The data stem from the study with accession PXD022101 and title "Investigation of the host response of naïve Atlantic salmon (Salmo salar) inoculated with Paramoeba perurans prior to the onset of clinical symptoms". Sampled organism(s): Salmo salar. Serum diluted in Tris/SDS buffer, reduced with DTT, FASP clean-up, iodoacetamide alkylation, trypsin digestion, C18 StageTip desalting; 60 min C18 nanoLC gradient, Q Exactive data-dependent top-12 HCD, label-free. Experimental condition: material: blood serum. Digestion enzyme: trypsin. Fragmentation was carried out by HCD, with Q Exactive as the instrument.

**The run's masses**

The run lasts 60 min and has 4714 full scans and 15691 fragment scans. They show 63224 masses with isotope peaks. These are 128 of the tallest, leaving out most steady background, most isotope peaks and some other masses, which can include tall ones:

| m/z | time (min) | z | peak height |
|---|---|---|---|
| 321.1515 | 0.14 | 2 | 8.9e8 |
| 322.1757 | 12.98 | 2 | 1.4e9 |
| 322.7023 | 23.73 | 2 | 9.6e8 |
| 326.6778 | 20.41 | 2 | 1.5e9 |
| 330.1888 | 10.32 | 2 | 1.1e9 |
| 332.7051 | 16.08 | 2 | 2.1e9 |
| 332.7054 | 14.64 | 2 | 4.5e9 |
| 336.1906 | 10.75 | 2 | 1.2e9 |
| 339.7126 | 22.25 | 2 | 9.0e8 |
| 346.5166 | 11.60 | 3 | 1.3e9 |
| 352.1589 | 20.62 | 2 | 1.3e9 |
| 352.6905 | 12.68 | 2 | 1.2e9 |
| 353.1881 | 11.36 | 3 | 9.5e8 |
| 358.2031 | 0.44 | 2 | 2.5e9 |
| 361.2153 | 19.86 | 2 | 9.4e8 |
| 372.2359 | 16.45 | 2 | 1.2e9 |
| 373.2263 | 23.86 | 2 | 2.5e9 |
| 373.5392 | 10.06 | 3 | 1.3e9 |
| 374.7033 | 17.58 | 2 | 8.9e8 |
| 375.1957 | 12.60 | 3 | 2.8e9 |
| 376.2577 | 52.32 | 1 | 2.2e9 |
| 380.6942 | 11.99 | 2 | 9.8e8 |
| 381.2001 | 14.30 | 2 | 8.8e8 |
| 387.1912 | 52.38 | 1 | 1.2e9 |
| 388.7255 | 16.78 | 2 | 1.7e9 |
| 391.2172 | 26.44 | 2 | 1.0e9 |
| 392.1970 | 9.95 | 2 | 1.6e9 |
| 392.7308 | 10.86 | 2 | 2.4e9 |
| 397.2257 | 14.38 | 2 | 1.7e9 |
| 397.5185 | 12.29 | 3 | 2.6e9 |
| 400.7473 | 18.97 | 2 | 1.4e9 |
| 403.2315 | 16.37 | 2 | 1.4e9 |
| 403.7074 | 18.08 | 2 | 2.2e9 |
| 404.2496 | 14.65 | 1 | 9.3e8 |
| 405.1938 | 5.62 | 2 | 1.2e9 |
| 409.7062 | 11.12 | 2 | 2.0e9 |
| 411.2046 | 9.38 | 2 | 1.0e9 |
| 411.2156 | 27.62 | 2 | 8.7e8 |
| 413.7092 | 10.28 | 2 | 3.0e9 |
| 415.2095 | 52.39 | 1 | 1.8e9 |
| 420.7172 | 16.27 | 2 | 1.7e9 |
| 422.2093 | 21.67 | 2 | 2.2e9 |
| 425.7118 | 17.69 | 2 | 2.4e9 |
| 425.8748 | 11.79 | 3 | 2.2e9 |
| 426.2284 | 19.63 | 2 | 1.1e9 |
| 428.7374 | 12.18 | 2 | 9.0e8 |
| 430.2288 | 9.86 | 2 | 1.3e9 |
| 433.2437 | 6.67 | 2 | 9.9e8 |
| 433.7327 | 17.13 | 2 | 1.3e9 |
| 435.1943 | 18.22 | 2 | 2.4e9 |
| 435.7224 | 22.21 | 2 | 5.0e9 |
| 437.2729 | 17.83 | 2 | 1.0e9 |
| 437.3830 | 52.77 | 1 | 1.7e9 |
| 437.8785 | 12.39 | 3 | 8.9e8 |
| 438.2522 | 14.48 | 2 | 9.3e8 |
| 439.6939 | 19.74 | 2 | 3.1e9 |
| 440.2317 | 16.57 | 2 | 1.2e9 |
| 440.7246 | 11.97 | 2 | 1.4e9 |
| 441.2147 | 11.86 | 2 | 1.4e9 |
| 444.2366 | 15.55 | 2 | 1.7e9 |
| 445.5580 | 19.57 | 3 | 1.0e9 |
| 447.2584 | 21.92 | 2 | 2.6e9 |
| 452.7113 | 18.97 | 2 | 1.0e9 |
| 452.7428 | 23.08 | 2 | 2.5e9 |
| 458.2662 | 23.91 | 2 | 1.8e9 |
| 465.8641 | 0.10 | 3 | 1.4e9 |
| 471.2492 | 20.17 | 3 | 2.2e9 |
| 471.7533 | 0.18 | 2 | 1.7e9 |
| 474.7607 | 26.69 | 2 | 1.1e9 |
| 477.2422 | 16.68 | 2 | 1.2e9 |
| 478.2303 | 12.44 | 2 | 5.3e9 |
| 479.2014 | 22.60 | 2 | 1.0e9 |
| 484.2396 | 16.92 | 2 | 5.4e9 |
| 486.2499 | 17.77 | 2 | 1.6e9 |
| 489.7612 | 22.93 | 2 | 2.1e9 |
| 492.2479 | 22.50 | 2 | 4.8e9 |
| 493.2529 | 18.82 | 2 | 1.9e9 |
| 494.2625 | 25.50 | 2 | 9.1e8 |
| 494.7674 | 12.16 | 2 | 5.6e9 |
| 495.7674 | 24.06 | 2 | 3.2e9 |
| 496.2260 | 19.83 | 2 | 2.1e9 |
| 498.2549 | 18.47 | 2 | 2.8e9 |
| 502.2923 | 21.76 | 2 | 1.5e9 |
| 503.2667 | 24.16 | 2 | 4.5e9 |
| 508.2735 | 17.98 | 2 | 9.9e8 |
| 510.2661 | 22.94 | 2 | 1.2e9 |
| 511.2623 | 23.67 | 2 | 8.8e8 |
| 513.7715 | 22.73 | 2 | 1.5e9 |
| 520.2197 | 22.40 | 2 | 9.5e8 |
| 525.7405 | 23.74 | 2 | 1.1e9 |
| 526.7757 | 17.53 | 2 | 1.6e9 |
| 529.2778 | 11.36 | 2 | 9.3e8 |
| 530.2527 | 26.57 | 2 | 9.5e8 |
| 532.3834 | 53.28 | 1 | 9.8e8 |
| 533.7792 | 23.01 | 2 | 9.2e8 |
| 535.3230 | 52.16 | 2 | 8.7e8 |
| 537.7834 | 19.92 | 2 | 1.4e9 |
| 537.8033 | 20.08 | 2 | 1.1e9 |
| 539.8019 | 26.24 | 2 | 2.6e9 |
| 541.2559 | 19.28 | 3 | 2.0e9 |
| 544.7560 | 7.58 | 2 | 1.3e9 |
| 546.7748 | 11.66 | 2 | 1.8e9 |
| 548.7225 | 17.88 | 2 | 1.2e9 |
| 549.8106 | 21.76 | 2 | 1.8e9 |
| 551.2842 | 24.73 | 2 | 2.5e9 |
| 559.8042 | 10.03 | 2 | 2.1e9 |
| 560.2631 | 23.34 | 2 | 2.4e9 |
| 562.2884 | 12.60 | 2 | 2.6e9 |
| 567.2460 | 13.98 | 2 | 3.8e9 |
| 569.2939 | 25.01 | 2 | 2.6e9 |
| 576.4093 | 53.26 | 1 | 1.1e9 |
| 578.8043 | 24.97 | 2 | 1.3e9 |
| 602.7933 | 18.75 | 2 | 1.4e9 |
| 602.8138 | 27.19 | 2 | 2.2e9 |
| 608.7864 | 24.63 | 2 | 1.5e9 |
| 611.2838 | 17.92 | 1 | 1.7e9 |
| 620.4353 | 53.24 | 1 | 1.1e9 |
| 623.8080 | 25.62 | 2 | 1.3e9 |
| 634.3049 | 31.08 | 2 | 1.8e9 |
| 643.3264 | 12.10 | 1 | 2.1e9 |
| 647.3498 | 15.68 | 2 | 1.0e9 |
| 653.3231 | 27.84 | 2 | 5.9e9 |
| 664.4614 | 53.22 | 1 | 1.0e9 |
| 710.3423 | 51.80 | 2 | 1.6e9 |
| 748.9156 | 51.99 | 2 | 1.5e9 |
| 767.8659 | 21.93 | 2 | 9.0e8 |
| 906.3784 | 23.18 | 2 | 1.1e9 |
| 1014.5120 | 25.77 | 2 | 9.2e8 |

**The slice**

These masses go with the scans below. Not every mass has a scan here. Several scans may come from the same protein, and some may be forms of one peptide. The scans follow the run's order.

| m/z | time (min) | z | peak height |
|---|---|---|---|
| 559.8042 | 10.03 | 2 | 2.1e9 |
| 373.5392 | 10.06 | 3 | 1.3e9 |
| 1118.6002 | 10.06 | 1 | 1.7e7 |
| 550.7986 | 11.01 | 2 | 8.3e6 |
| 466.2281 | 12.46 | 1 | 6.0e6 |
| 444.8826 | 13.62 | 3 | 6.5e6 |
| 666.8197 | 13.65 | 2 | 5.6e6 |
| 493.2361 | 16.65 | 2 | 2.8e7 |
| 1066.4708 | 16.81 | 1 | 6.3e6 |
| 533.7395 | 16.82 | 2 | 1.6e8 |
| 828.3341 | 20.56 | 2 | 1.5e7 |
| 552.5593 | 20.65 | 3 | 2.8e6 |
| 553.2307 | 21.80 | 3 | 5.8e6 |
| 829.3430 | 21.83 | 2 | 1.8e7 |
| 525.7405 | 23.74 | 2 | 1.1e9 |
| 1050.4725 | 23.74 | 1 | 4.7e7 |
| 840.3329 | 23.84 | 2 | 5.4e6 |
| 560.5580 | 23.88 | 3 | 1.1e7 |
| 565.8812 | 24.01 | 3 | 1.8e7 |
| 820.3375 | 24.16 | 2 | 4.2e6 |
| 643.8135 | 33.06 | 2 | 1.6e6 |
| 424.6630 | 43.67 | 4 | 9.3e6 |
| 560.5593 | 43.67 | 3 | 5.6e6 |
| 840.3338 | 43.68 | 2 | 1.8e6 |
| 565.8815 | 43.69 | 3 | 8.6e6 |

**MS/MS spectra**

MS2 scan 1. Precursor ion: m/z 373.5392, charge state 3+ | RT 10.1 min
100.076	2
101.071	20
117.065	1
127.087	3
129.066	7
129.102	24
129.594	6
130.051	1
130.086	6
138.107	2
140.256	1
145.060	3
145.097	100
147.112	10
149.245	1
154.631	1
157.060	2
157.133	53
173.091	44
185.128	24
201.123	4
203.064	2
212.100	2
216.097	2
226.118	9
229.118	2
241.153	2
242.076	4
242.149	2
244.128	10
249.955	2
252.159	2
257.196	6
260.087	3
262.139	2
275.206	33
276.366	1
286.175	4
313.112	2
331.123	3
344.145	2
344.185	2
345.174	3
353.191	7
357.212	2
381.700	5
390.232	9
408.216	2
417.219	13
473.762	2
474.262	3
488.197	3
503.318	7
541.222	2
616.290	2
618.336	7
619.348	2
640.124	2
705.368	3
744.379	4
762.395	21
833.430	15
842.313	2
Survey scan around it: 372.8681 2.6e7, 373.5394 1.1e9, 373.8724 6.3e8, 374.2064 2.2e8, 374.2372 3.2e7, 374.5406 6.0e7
Proposed peptides:
* TALAGSDIDKK, probability 0.99
Fragment matches:
101.071: int AG-CO
117.065: int GS-CO
129.066: int AG
129.102: y1-H2O
129.594: y2-NH3 2+
130.086: y1-NH3
138.107: y2 2+
145.060: int GS
145.097: a2
147.112: y1
157.133: int AL-CO
173.091: b2
185.128: int AL
201.123: int DI-CO
203.064: int SD
216.097: int AGS
229.118: int DI
242.076: int GSD-H2O
242.149: int LAG
244.128: int DK
252.159: y4 2+
257.196: y2-H2O
260.087: int GSD
275.206: y2
286.175: b3
331.123: int AGSD
344.145: int DID
344.185: y6-H2O 2+
353.191: y6 2+
357.212: b4
381.700: y7 2+
390.232: y3
408.216: y8-H2O 2+
417.219: y8 2+
473.762: y9 2+
503.318: y4
616.290: b7
618.336: y5
705.368: y6
744.379: y7-H2O
762.395: y7
833.430: y8

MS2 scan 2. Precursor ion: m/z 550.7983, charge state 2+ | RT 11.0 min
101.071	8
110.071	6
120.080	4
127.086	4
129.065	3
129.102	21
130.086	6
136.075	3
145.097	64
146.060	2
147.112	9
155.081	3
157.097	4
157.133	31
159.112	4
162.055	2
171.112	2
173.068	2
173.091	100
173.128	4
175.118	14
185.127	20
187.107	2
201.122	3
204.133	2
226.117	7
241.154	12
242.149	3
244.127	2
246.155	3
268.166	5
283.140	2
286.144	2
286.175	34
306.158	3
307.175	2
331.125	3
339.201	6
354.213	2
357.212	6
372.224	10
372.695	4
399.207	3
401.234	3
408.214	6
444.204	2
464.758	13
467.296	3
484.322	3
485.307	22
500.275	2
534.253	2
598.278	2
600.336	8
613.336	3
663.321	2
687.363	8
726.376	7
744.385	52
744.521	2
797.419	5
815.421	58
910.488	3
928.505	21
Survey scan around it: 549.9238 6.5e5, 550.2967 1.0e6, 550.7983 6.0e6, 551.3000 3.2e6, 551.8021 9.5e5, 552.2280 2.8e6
Relative to scan 1, the neutral mass is about 18.01 Da lighter. Shared peaks include scan 1's b2, b3, b4 and y1. Shifted by that mass: scan 1's y3 to 372.224, y4 to 485.307, y5 to 600.336, y6 to 687.363, y7 to 744.385.
Proposed peptides:
* TALAGSDID[Dehydrated]KK, probability 0.80
* TALAGSDIKD[Dehydrated]K, probability 0.05
Two adjacent residues could be the other way round.
Fragment matches, assuming the first:
101.071: int AG-CO
129.065: int AG
129.102: y1-H2O
130.086: y1-NH3
145.097: a2
147.112: y1
155.081: b2-H2O
157.133: int AL-CO
173.091: b2
185.127: int AL
226.117: int D[Dehydrated]K
242.149: int LAG
268.166: b3-H2O
286.175: b3
331.125: int AGSD
339.201: b4-H2O
354.213: y3-H2O
357.212: b4
372.224: y3
372.695: y7 2+
399.207: y8-H2O 2+
408.214: y8 2+
464.758: y9 2+
467.296: y4-H2O
485.307: y4
500.275: y10 2+
598.278: b7-H2O
600.336: y5
687.363: y6
726.376: y7-H2O
744.385: y7
797.419: y8-H2O
815.421: y8
910.488: y9-H2O
928.505: y9

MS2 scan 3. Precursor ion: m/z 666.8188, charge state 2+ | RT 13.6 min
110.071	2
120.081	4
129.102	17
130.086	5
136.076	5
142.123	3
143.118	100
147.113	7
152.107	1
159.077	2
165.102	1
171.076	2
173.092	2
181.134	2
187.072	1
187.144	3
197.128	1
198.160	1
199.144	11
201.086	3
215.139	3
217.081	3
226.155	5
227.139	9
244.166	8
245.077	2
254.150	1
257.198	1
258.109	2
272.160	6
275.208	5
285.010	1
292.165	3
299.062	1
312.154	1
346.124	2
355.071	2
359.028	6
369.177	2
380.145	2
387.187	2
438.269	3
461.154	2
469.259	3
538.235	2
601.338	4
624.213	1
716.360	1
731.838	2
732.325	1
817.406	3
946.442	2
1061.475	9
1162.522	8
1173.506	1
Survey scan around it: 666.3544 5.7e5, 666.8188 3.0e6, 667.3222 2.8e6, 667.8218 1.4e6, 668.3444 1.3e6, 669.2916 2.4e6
Proposed peptides:
* [Carbamidomethyl]-ITDETDYYKK, probability 0.85
Fragment matches:
129.102: y1-H2O
130.086: y1-NH3
136.076: imm Y
143.118: a1
147.113: y1
217.081: int TD
244.166: a2
245.077: int DE
254.150: b2-H2O
257.198: y2-H2O
272.160: b2
275.208: y2
292.165: int YK
346.124: int TDE
369.177: b3-H2O
380.145: int TDY
387.187: b3
438.269: y3
461.154: int DETD
601.338: y4
716.360: y5
817.406: y6
946.442: y7
1061.475: y8
1162.522: y9

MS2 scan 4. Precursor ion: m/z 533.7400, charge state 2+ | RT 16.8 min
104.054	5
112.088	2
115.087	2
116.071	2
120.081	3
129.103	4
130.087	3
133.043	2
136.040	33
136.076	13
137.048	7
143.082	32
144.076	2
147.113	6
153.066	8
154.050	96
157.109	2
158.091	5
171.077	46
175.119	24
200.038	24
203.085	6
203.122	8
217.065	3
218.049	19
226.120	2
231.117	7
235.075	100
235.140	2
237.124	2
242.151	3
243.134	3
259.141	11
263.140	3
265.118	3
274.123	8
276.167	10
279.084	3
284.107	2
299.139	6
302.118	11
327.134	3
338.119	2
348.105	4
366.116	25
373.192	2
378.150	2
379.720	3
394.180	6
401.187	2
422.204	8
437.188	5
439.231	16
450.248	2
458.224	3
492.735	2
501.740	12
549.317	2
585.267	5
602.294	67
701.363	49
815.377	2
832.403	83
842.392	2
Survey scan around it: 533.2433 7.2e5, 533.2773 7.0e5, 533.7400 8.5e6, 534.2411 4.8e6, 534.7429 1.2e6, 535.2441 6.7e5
Proposed peptides:
* SM[Oxidation]MVYYTR, probability 0.99
Fragment matches:
104.054: imm M
112.088: imm R-NH3
136.076: imm Y
157.109: y1-H2O
158.091: y1-NH3
171.077: b2-CH4SO
175.119: y1
203.122: int MV-CO
217.065: b2-H2O
231.117: int MV
235.075: b2
237.124: int YT-CO
259.141: y2-NH3
263.140: int VY
265.118: int YT
276.167: y2
279.084: int M[Oxidation]M
299.139: int YY-CO
302.118: b3-CH4SO
327.134: int YY
338.119: a3
348.105: b3-H2O
366.116: b3
378.150: int M[Oxidation]MV
394.180: int MVY
401.187: b4-CH4SO
422.204: y3-NH3
439.231: y3
501.740: precursor-CH4SO 2+
585.267: y4-NH3
602.294: y4
701.363: y5
815.377: y6-NH3
832.403: y6

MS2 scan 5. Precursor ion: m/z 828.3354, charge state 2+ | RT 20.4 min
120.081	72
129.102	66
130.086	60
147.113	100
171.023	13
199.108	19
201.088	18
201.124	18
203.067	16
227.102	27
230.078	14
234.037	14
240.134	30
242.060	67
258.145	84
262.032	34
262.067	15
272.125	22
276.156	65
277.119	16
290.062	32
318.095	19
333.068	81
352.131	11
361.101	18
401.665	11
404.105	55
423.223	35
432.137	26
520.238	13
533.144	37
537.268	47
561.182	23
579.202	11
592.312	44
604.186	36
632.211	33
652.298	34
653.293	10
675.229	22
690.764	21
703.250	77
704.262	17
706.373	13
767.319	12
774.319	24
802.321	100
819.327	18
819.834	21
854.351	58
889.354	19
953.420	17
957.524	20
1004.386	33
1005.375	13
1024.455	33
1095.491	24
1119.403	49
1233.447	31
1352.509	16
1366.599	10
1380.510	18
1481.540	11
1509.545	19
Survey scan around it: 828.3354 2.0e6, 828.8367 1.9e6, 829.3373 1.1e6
Proposed peptides:
* M[Oxidation]C[Carbamidomethyl]AAE[Dehydrated]AAVSDDNFEK, probability 0.40
Fragment matches:
120.081: imm F
129.102: y1-H2O
130.086: y1-NH3
147.113: y1
203.067: int SD
230.078: int DN
258.145: y2-H2O
276.156: y2
277.119: int FE
290.062: b2-H2O
318.095: int SDD
361.101: b3-H2O
423.223: y3
432.137: b4-H2O
520.238: y4-NH3
537.268: y4
561.182: b5
632.211: b6
652.298: y5
703.250: b7
767.319: y6
802.321: b8
819.327: precursor-H2O 2+
819.834: precursor-NH3 2+
854.351: y7
889.354: b9
953.420: y8
1004.386: b10
1024.455: y9
1095.491: y10
1119.403: b11
1233.447: b12
1380.510: b13
1509.545: b14

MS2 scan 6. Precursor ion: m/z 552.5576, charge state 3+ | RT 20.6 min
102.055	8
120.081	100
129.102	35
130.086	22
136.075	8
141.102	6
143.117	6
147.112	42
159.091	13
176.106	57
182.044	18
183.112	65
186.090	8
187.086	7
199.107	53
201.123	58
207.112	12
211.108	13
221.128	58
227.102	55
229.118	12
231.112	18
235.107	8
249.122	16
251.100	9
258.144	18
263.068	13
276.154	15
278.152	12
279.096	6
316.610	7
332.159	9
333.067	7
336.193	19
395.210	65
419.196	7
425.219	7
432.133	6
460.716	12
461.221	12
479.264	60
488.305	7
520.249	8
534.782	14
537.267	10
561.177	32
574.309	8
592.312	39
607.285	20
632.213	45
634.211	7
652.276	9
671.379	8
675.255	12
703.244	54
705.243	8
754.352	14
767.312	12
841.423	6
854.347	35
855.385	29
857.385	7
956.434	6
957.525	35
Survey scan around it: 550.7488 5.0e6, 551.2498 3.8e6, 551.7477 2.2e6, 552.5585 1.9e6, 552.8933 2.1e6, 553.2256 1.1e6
Proposed peptides:
* M[Oxidation]C[Carbamidomethyl]AAE[Dehydrated]AAVSDDNFEK, probability 0.80
Fragment matches:
102.055: imm E
120.081: imm F
129.102: y1-H2O
130.086: y1-NH3
147.112: y1
258.144: y2-H2O
276.154: y2
432.133: b4-H2O
537.267: y4
561.177: b5
632.213: b6
675.255: a7
703.244: b7
767.312: y6
854.347: y7

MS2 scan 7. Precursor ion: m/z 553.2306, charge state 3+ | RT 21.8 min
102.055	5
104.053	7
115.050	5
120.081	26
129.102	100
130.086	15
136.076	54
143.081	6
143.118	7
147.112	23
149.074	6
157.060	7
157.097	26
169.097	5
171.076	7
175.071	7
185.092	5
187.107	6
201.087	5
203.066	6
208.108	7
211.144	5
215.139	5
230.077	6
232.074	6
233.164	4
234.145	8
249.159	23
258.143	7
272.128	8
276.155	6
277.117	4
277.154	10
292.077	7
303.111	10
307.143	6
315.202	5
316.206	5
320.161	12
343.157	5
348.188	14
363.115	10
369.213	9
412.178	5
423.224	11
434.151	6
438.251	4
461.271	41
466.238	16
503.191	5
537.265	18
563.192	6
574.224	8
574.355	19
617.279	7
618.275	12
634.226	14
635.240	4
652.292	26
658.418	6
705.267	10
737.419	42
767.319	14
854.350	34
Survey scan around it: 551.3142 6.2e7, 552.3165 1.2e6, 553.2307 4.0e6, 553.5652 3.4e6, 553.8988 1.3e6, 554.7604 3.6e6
Proposed peptides:
* MC[Carbamidomethyl]AAEAAVSDDNFEK, probability 0.99
Fragment matches:
102.055: imm E
104.053: imm M
120.081: imm F
129.102: y1-H2O
130.086: y1-NH3
147.112: y1
258.143: y2-H2O
276.155: y2
292.077: b2
303.111: int C[Carbamidomethyl]AA
363.115: b3
423.224: y3
434.151: b4
537.265: y4
563.192: b5
634.226: b6
652.292: y5
705.267: b7
767.319: y6
854.350: y7

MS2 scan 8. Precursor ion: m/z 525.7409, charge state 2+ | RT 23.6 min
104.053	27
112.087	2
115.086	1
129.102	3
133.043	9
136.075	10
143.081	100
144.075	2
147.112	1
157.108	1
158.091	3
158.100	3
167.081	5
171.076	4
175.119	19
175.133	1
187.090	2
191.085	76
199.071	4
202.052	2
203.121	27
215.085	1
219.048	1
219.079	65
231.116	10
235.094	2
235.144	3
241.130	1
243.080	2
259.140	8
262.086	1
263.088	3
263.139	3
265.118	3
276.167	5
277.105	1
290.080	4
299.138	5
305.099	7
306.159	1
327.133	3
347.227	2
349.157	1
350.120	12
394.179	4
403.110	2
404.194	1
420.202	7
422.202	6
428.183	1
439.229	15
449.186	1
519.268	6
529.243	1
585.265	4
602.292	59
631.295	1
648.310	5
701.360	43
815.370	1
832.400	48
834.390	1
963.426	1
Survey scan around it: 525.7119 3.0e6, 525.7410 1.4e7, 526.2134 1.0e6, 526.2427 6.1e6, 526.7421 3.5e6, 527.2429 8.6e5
Against scan 4, this peptide measures about 16.00 Da lighter. The peaks in common include that scan's y1, y2, y3, y4, y5 and y6. Shifted by that mass: scan 4's b2 to 219.079, b3 to 350.120.
Proposed peptides:
* SMMVYYTR, probability 0.99
Fragment matches:
104.053: imm M
112.087: imm R-NH3
136.075: imm Y
157.108: y1-H2O
158.091: y1-NH3
175.119: y1
191.085: a2
203.121: int MV-CO
219.079: b2
231.116: int MV
235.094: int MM-CO
235.144: int VY-CO
259.140: y2-NH3
263.088: int MM
263.139: int VY
265.118: int YT
276.167: y2
299.138: int YY-CO
327.133: int YY
350.120: b3
394.179: int MVY
422.202: y3-NH3
428.183: int YYT
439.229: y3
449.186: b4
585.265: y4-NH3
602.292: y4
701.360: y5
815.370: y6-NH3
832.400: y6

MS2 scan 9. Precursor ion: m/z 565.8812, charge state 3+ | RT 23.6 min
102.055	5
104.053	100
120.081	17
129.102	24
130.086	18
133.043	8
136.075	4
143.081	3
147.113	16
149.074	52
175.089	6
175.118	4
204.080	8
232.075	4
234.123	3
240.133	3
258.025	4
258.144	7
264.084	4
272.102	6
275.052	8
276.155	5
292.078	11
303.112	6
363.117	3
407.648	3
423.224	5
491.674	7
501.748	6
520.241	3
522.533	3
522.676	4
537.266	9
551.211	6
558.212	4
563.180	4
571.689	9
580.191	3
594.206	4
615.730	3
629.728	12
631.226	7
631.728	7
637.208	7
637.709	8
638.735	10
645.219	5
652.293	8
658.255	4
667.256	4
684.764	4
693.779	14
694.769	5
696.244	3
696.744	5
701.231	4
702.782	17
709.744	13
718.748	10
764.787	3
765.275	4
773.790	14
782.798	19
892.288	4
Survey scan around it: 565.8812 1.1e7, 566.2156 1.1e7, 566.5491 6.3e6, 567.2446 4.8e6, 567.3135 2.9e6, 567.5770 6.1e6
Against scan 7, the neutral mass is about 37.95 Da heavier. The peaks in common include that scan's b2, b3, y1, y2, y3, y4 and y5.
Proposed peptides:
* MC[Carbamidomethyl]AAEAAVSDDNFEK plus a calcium ion in place of two protons (+37.947 Da), site not determined, probability 0.90
Fragment matches:
102.055: imm E
104.053: imm M
120.081: imm F
129.102: y1-H2O
130.086: y1-NH3
133.043: imm C(cam)
143.081: int AA
147.113: y1
204.080: int C[Carbamidomethyl]A-CO
232.075: int C[Carbamidomethyl]A
258.144: y2-H2O
264.084: a2
276.155: y2
292.078: b2
303.112: int C[Carbamidomethyl]AA
363.117: b3
423.224: y3
520.241: y4-NH3
537.266: y4
652.293: y5
658.255: y12-H2O 2+
693.779: y13-H2O 2+
702.782: y13 2+
773.790: y14-H2O 2+
782.798: y14 2+

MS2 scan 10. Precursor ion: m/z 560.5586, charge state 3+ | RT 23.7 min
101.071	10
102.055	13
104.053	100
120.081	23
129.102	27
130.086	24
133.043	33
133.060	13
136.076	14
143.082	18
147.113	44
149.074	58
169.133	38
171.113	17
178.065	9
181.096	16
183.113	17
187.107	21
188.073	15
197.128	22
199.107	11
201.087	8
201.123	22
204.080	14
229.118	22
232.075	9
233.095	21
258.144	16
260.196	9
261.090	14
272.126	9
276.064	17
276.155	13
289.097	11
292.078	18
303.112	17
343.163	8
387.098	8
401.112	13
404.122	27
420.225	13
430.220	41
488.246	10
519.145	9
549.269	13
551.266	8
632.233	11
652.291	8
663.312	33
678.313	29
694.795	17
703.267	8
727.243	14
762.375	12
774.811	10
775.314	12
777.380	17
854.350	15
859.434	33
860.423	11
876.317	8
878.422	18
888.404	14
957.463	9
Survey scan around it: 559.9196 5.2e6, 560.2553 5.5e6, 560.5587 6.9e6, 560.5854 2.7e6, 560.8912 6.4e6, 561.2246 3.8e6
Against scan 7, this peptide measures about 21.98 Da heavier. Recurring here: scan 7's b2, y1, y2, y5 and y7. Moved by the same mass: scan 7's b7 to 727.243.
Proposed peptides:
* MC[Carbamidomethyl]AAEAAVSDDNFEK with a sodium ion in place of a proton (+21.982 Da) (unlocalised), probability 0.90
Fragment matches:
102.055: imm E
104.053: imm M
120.081: imm F
129.102: y1-H2O
130.086: y1-NH3
133.043: imm C(cam)
147.113: y1
258.144: y2-H2O
276.155: y2
292.078: b2
303.112: int C[Carbamidomethyl]AA
652.291: y5
694.795: y13 2+
727.243: b7
774.811: y14 2+
775.314: y14 2+ isotope
854.350: y7

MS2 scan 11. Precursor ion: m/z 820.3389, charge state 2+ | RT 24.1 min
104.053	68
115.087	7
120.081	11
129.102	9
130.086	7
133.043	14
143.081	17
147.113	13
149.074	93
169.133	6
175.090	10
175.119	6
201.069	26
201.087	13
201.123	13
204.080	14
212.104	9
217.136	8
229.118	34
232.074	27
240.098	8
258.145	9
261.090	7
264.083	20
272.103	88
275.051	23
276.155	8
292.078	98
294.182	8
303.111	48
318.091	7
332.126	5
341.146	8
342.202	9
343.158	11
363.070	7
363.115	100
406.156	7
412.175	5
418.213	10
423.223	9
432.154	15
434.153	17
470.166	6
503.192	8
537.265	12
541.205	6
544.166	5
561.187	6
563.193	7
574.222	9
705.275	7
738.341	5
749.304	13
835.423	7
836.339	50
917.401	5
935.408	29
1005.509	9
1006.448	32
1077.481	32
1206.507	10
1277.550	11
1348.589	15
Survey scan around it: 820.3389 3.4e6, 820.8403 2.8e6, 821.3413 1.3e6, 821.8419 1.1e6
Proposed peptides:
* MC[Carbamidomethyl]AAEAAVSD[Dehydrated]DNFEK, probability 0.45
* MC[Carbamidomethyl]AAEAAVSDD[Dehydrated]NFEK, probability 0.45
Positional isomers that this scan does not fully resolve.
Fragment matches, assuming the first:
104.053: imm M
115.087: int AA-CO
120.081: imm F
129.102: y1-H2O
130.086: y1-NH3
133.043: imm C(cam)
143.081: int AA
147.113: y1
201.087: int AE
204.080: int C[Carbamidomethyl]A-CO
232.074: int C[Carbamidomethyl]A
258.145: y2-H2O
264.083: a2
276.155: y2
292.078: b2
303.111: int C[Carbamidomethyl]AA
343.158: int AAEA
363.115: b3
406.156: a4
423.223: y3
432.154: int C[Carbamidomethyl]AAE
434.153: b4
537.265: y4
563.193: b5
705.275: b7
749.304: y6
836.339: y7
917.401: y8-H2O
935.408: y8
1006.448: y9
1077.481: y10
1277.550: y12
1348.589: y13

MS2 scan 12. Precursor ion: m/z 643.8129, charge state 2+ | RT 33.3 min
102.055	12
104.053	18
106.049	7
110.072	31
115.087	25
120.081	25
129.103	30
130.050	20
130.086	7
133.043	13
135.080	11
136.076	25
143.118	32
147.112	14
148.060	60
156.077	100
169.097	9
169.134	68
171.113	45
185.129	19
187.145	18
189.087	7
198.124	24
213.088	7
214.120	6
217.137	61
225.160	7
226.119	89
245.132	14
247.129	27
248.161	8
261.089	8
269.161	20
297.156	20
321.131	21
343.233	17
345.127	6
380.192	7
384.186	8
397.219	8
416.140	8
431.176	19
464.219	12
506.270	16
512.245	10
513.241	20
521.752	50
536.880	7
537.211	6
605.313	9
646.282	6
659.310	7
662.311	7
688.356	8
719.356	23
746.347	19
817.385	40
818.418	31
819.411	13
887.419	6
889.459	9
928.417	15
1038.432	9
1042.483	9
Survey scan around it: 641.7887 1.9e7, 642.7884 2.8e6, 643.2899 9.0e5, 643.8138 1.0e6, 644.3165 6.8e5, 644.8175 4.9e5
Proposed peptides:
* IMPQASFDQLH, probability 0.99
Fragment matches:
104.053: imm M
110.072: imm H
120.081: imm F
156.077: y1
217.137: a2
245.132: b2
269.161: y2
297.156: int PQA
380.192: y3-NH3
384.186: int PQAS
397.219: y3
464.219: y8-H2O 2+
512.245: y4
513.241: y9-NH3 2+
521.752: y9 2+
646.282: int PQASFD
659.310: y5
746.347: y6
817.385: y7
928.417: y8-NH3

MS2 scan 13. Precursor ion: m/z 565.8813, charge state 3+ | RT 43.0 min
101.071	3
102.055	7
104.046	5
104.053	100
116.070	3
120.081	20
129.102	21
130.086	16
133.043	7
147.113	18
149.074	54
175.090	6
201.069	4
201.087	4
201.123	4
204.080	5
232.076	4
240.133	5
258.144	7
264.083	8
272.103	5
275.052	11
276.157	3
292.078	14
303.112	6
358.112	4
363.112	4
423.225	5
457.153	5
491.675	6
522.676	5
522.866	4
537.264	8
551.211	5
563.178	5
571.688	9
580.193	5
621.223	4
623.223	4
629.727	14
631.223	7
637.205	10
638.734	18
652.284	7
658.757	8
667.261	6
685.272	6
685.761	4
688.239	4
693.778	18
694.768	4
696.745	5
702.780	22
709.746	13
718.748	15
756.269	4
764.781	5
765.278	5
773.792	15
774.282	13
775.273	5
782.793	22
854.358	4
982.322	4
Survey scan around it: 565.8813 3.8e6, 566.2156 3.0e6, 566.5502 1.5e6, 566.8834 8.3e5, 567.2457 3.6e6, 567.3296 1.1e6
Same precursor as scan 9, but 19 min later. A modification may sit on another residue here, which would move the fragments between the two sites. The peaks in common include that scan's b3, y1, y2, y3, y4, y5, y13 2+ and y14 2+.
Proposed peptides:
* MC[Carbamidomethyl]AAEAAVSDDNFEK, carrying a calcium ion in place of two protons (+37.947 Da) at an undetermined site, probability 0.90
Fragment matches:
102.055: imm E
104.053: imm M
120.081: imm F
129.102: y1-H2O
130.086: y1-NH3
133.043: imm C(cam)
147.113: y1
204.080: int C[Carbamidomethyl]A-CO
232.076: int C[Carbamidomethyl]A
258.144: y2-H2O
264.083: a2
276.157: y2
292.078: b2
303.112: int C[Carbamidomethyl]AA
363.112: b3
423.225: y3
537.264: y4
623.223: y11-NH3 2+
652.284: y5
658.757: y12-NH3 2+
667.261: y12 2+
693.778: y13-H2O 2+
702.780: y13 2+
773.792: y14-H2O 2+
774.282: y14-NH3 2+
782.793: y14 2+
854.358: y7

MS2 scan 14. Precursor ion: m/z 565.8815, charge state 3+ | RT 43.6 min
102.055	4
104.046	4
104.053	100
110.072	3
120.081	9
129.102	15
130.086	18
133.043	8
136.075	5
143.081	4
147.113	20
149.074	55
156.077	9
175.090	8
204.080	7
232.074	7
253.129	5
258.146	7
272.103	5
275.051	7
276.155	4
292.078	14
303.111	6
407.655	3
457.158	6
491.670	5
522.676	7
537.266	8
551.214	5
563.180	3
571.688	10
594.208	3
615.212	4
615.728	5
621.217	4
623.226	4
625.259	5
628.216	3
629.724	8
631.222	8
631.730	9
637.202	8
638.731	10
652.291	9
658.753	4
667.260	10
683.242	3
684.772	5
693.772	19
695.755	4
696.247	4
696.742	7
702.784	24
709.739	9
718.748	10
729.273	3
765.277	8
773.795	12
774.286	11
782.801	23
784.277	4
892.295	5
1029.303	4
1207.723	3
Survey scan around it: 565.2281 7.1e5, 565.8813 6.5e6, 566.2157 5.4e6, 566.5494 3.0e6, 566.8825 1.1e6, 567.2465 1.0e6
The same precursor as scan 13. A modification may sit on another residue here, which would move the fragments between the two sites. Shared peaks include that scan's b2, y1, y2, y4, y5, y12 2+, y13 2+ and y14 2+.
Proposed peptides:
* MC[Carbamidomethyl]AAEAAVSDDNFEK, carrying a calcium ion in place of two protons (+37.947 Da) at an undetermined site, probability 0.90
Fragment matches:
102.055: imm E
104.053: imm M
120.081: imm F
129.102: y1-H2O
130.086: y1-NH3
133.043: imm C(cam)
143.081: int AA
147.113: y1
204.080: int C[Carbamidomethyl]A-CO
232.074: int C[Carbamidomethyl]A
258.146: y2-H2O
276.155: y2
292.078: b2
303.111: int C[Carbamidomethyl]AA
537.266: y4
623.226: y11-NH3 2+
652.291: y5
658.753: y12-NH3 2+
667.260: y12 2+
693.772: y13-H2O 2+
702.784: y13 2+
773.795: y14-H2O 2+
774.286: y14-NH3 2+
782.801: y14 2+
892.295: y7

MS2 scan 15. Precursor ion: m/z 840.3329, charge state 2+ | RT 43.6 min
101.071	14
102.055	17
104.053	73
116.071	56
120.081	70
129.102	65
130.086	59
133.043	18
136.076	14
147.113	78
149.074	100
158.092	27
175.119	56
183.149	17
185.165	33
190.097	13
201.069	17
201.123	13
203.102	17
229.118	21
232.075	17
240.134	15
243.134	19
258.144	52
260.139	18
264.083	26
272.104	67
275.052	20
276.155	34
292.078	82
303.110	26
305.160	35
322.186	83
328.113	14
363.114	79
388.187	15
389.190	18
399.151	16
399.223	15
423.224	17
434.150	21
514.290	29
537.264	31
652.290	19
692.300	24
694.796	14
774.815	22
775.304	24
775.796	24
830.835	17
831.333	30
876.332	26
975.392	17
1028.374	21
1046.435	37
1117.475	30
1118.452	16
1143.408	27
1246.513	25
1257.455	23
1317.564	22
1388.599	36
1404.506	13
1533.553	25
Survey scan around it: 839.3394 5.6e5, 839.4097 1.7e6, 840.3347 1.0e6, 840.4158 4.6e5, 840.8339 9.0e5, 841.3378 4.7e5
The same neutral mass as scan 10, at another charge, but 20 min later. A modification may sit on another residue here, which would move the fragments between the two sites. The peaks in common include scan 10's b2, y1, y2, y5, y13 2+ and y14 2+.
Proposed peptides:
* MC[Carbamidomethyl]AAEAAVSDDNFEK, carrying a sodium ion in place of a proton (+21.982 Da) at an undetermined site, probability 0.90
Fragment matches:
102.055: imm E
104.053: imm M
120.081: imm F
129.102: y1-H2O
130.086: y1-NH3
133.043: imm C(cam)
147.113: y1
232.075: int C[Carbamidomethyl]A
258.144: y2-H2O
264.083: a2
276.155: y2
292.078: b2
303.110: int C[Carbamidomethyl]AA
363.114: b3
423.224: y3
434.150: b4
537.264: y4
652.290: y5
694.796: y13 2+
774.815: y14 2+
831.333: precursor-H2O 2+
876.332: y7
975.392: y8
1028.374: b10
1046.435: y9
1117.475: y10
1143.408: b11
1246.513: y11
1257.455: b12
1317.564: y12
1388.599: y13
1404.506: b13
1533.553: b14

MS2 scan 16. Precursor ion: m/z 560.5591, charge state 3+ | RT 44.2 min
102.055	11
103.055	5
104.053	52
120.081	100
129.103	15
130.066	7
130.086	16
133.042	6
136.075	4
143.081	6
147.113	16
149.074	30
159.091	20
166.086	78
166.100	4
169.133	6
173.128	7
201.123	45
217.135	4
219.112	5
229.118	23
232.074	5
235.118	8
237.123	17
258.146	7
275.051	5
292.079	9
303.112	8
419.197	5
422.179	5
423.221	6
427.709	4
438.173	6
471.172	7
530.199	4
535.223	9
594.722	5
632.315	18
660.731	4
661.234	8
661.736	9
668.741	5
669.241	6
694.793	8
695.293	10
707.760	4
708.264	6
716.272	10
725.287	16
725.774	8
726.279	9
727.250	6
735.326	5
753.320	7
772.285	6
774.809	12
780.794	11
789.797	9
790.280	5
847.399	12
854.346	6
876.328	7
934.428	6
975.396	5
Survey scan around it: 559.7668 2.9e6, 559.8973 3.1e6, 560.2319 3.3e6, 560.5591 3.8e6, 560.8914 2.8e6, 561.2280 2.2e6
Proposed peptides:
* MC[Carbamidomethyl]AAEAAVSDDNFEK, carrying a sodium ion in place of a proton (+21.982 Da) at an undetermined site, probability 0.40
Fragment matches:
102.055: imm E
104.053: imm M
120.081: imm F
129.103: y1-H2O
130.066: y2-NH3 2+
130.086: y1-NH3
133.042: imm C(cam)
147.113: y1
258.146: y2-H2O
292.079: b2
303.112: int C[Carbamidomethyl]AA
423.221: y3
694.793: y13 2+
695.293: y13 2+ isotope
774.809: y14 2+
876.328: y7
975.396: y8

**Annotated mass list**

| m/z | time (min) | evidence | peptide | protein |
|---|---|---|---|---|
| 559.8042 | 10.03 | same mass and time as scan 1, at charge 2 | TALAGSDIDKK | alb2 (or a close relative) |
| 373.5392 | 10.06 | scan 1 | TALAGSDIDKK | alb2 (or a close relative) |
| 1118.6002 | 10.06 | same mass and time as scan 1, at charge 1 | TALAGSDIDKK | alb2 (or a close relative) |
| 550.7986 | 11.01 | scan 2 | TALAGSDID[Dehydrated]KK (uncertain) | alb2 (or a close relative), if the peptide is right |
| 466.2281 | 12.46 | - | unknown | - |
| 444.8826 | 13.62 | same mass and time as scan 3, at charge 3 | [Carbamidomethyl]-ITDETDYYKK | alb2 (or a close relative) |
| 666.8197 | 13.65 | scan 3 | [Carbamidomethyl]-ITDETDYYKK | alb2 (or a close relative) |
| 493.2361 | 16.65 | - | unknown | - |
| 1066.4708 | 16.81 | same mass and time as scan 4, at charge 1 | SM[Oxidation]MVYYTR | alb2 (or a close relative) |
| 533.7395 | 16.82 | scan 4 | SM[Oxidation]MVYYTR | alb2 (or a close relative) |
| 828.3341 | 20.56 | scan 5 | M[Oxidation]C[Carbamidomethyl]AAE[Dehydrated]AAVSDDNFEK (only a guess) | alb2, if the peptide is right |
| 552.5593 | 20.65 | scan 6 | M[Oxidation]C[Carbamidomethyl]AAE[Dehydrated]AAVSDDNFEK (uncertain) | alb2, if the peptide is right |
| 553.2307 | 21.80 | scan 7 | MC[Carbamidomethyl]AAEAAVSDDNFEK | alb2 |
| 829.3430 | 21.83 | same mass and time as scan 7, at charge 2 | MC[Carbamidomethyl]AAEAAVSDDNFEK | alb2 |
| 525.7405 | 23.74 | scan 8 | SMMVYYTR | alb2 (or a close relative) |
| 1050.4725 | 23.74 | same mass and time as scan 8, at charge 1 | SMMVYYTR | alb2 (or a close relative) |
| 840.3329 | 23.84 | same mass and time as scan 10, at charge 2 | MC[Carbamidomethyl]AAEAAVSDDNFEK + a sodium ion in place of a proton (+21.982 Da) (site open) | alb2 |
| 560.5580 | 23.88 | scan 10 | MC[Carbamidomethyl]AAEAAVSDDNFEK plus a sodium ion in place of a proton (+21.982 Da), site not determined | alb2 |
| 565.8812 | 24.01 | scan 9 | MC[Carbamidomethyl]AAEAAVSDDNFEK with a calcium ion in place of two protons (+37.947 Da); the site is not settled | alb2 |
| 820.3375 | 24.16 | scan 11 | MC[Carbamidomethyl]AAEAAVSD[Dehydrated]DNFEK (site uncertain) | alb2 |
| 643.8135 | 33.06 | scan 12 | IMPQASFDQLH | alb2 (or a close relative) |
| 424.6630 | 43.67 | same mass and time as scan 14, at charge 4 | MC[Carbamidomethyl]AAEAAVSDDNFEK, carrying a calcium ion in place of two protons (+37.947 Da) at an undetermined site | alb2 |
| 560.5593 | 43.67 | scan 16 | MC[Carbamidomethyl]AAEAAVSDDNFEK, carrying a sodium ion in place of a proton (+21.982 Da) at an undetermined site (only a guess) | alb2, if the peptide is right |
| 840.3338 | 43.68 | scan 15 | MC[Carbamidomethyl]AAEAAVSDDNFEK and a sodium ion in place of a proton (+21.982 Da), position not fixed by the fragments | alb2 |
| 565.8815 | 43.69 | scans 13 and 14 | MC[Carbamidomethyl]AAEAAVSDDNFEK + a calcium ion in place of two protons (+37.947 Da) (site open) | alb2 |

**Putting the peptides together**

- Scans 1, 3, 4, 7, 8, 9, 10, 11, 12, 13, 14 and 15: 5 peptides of Albumin 2 (alb2, Q03156). These scans cover residues 392-446 of its 608 residues. 4 of the peptides could also come from a close relative. Scans 2, 5, 6 and 16 may belong here too.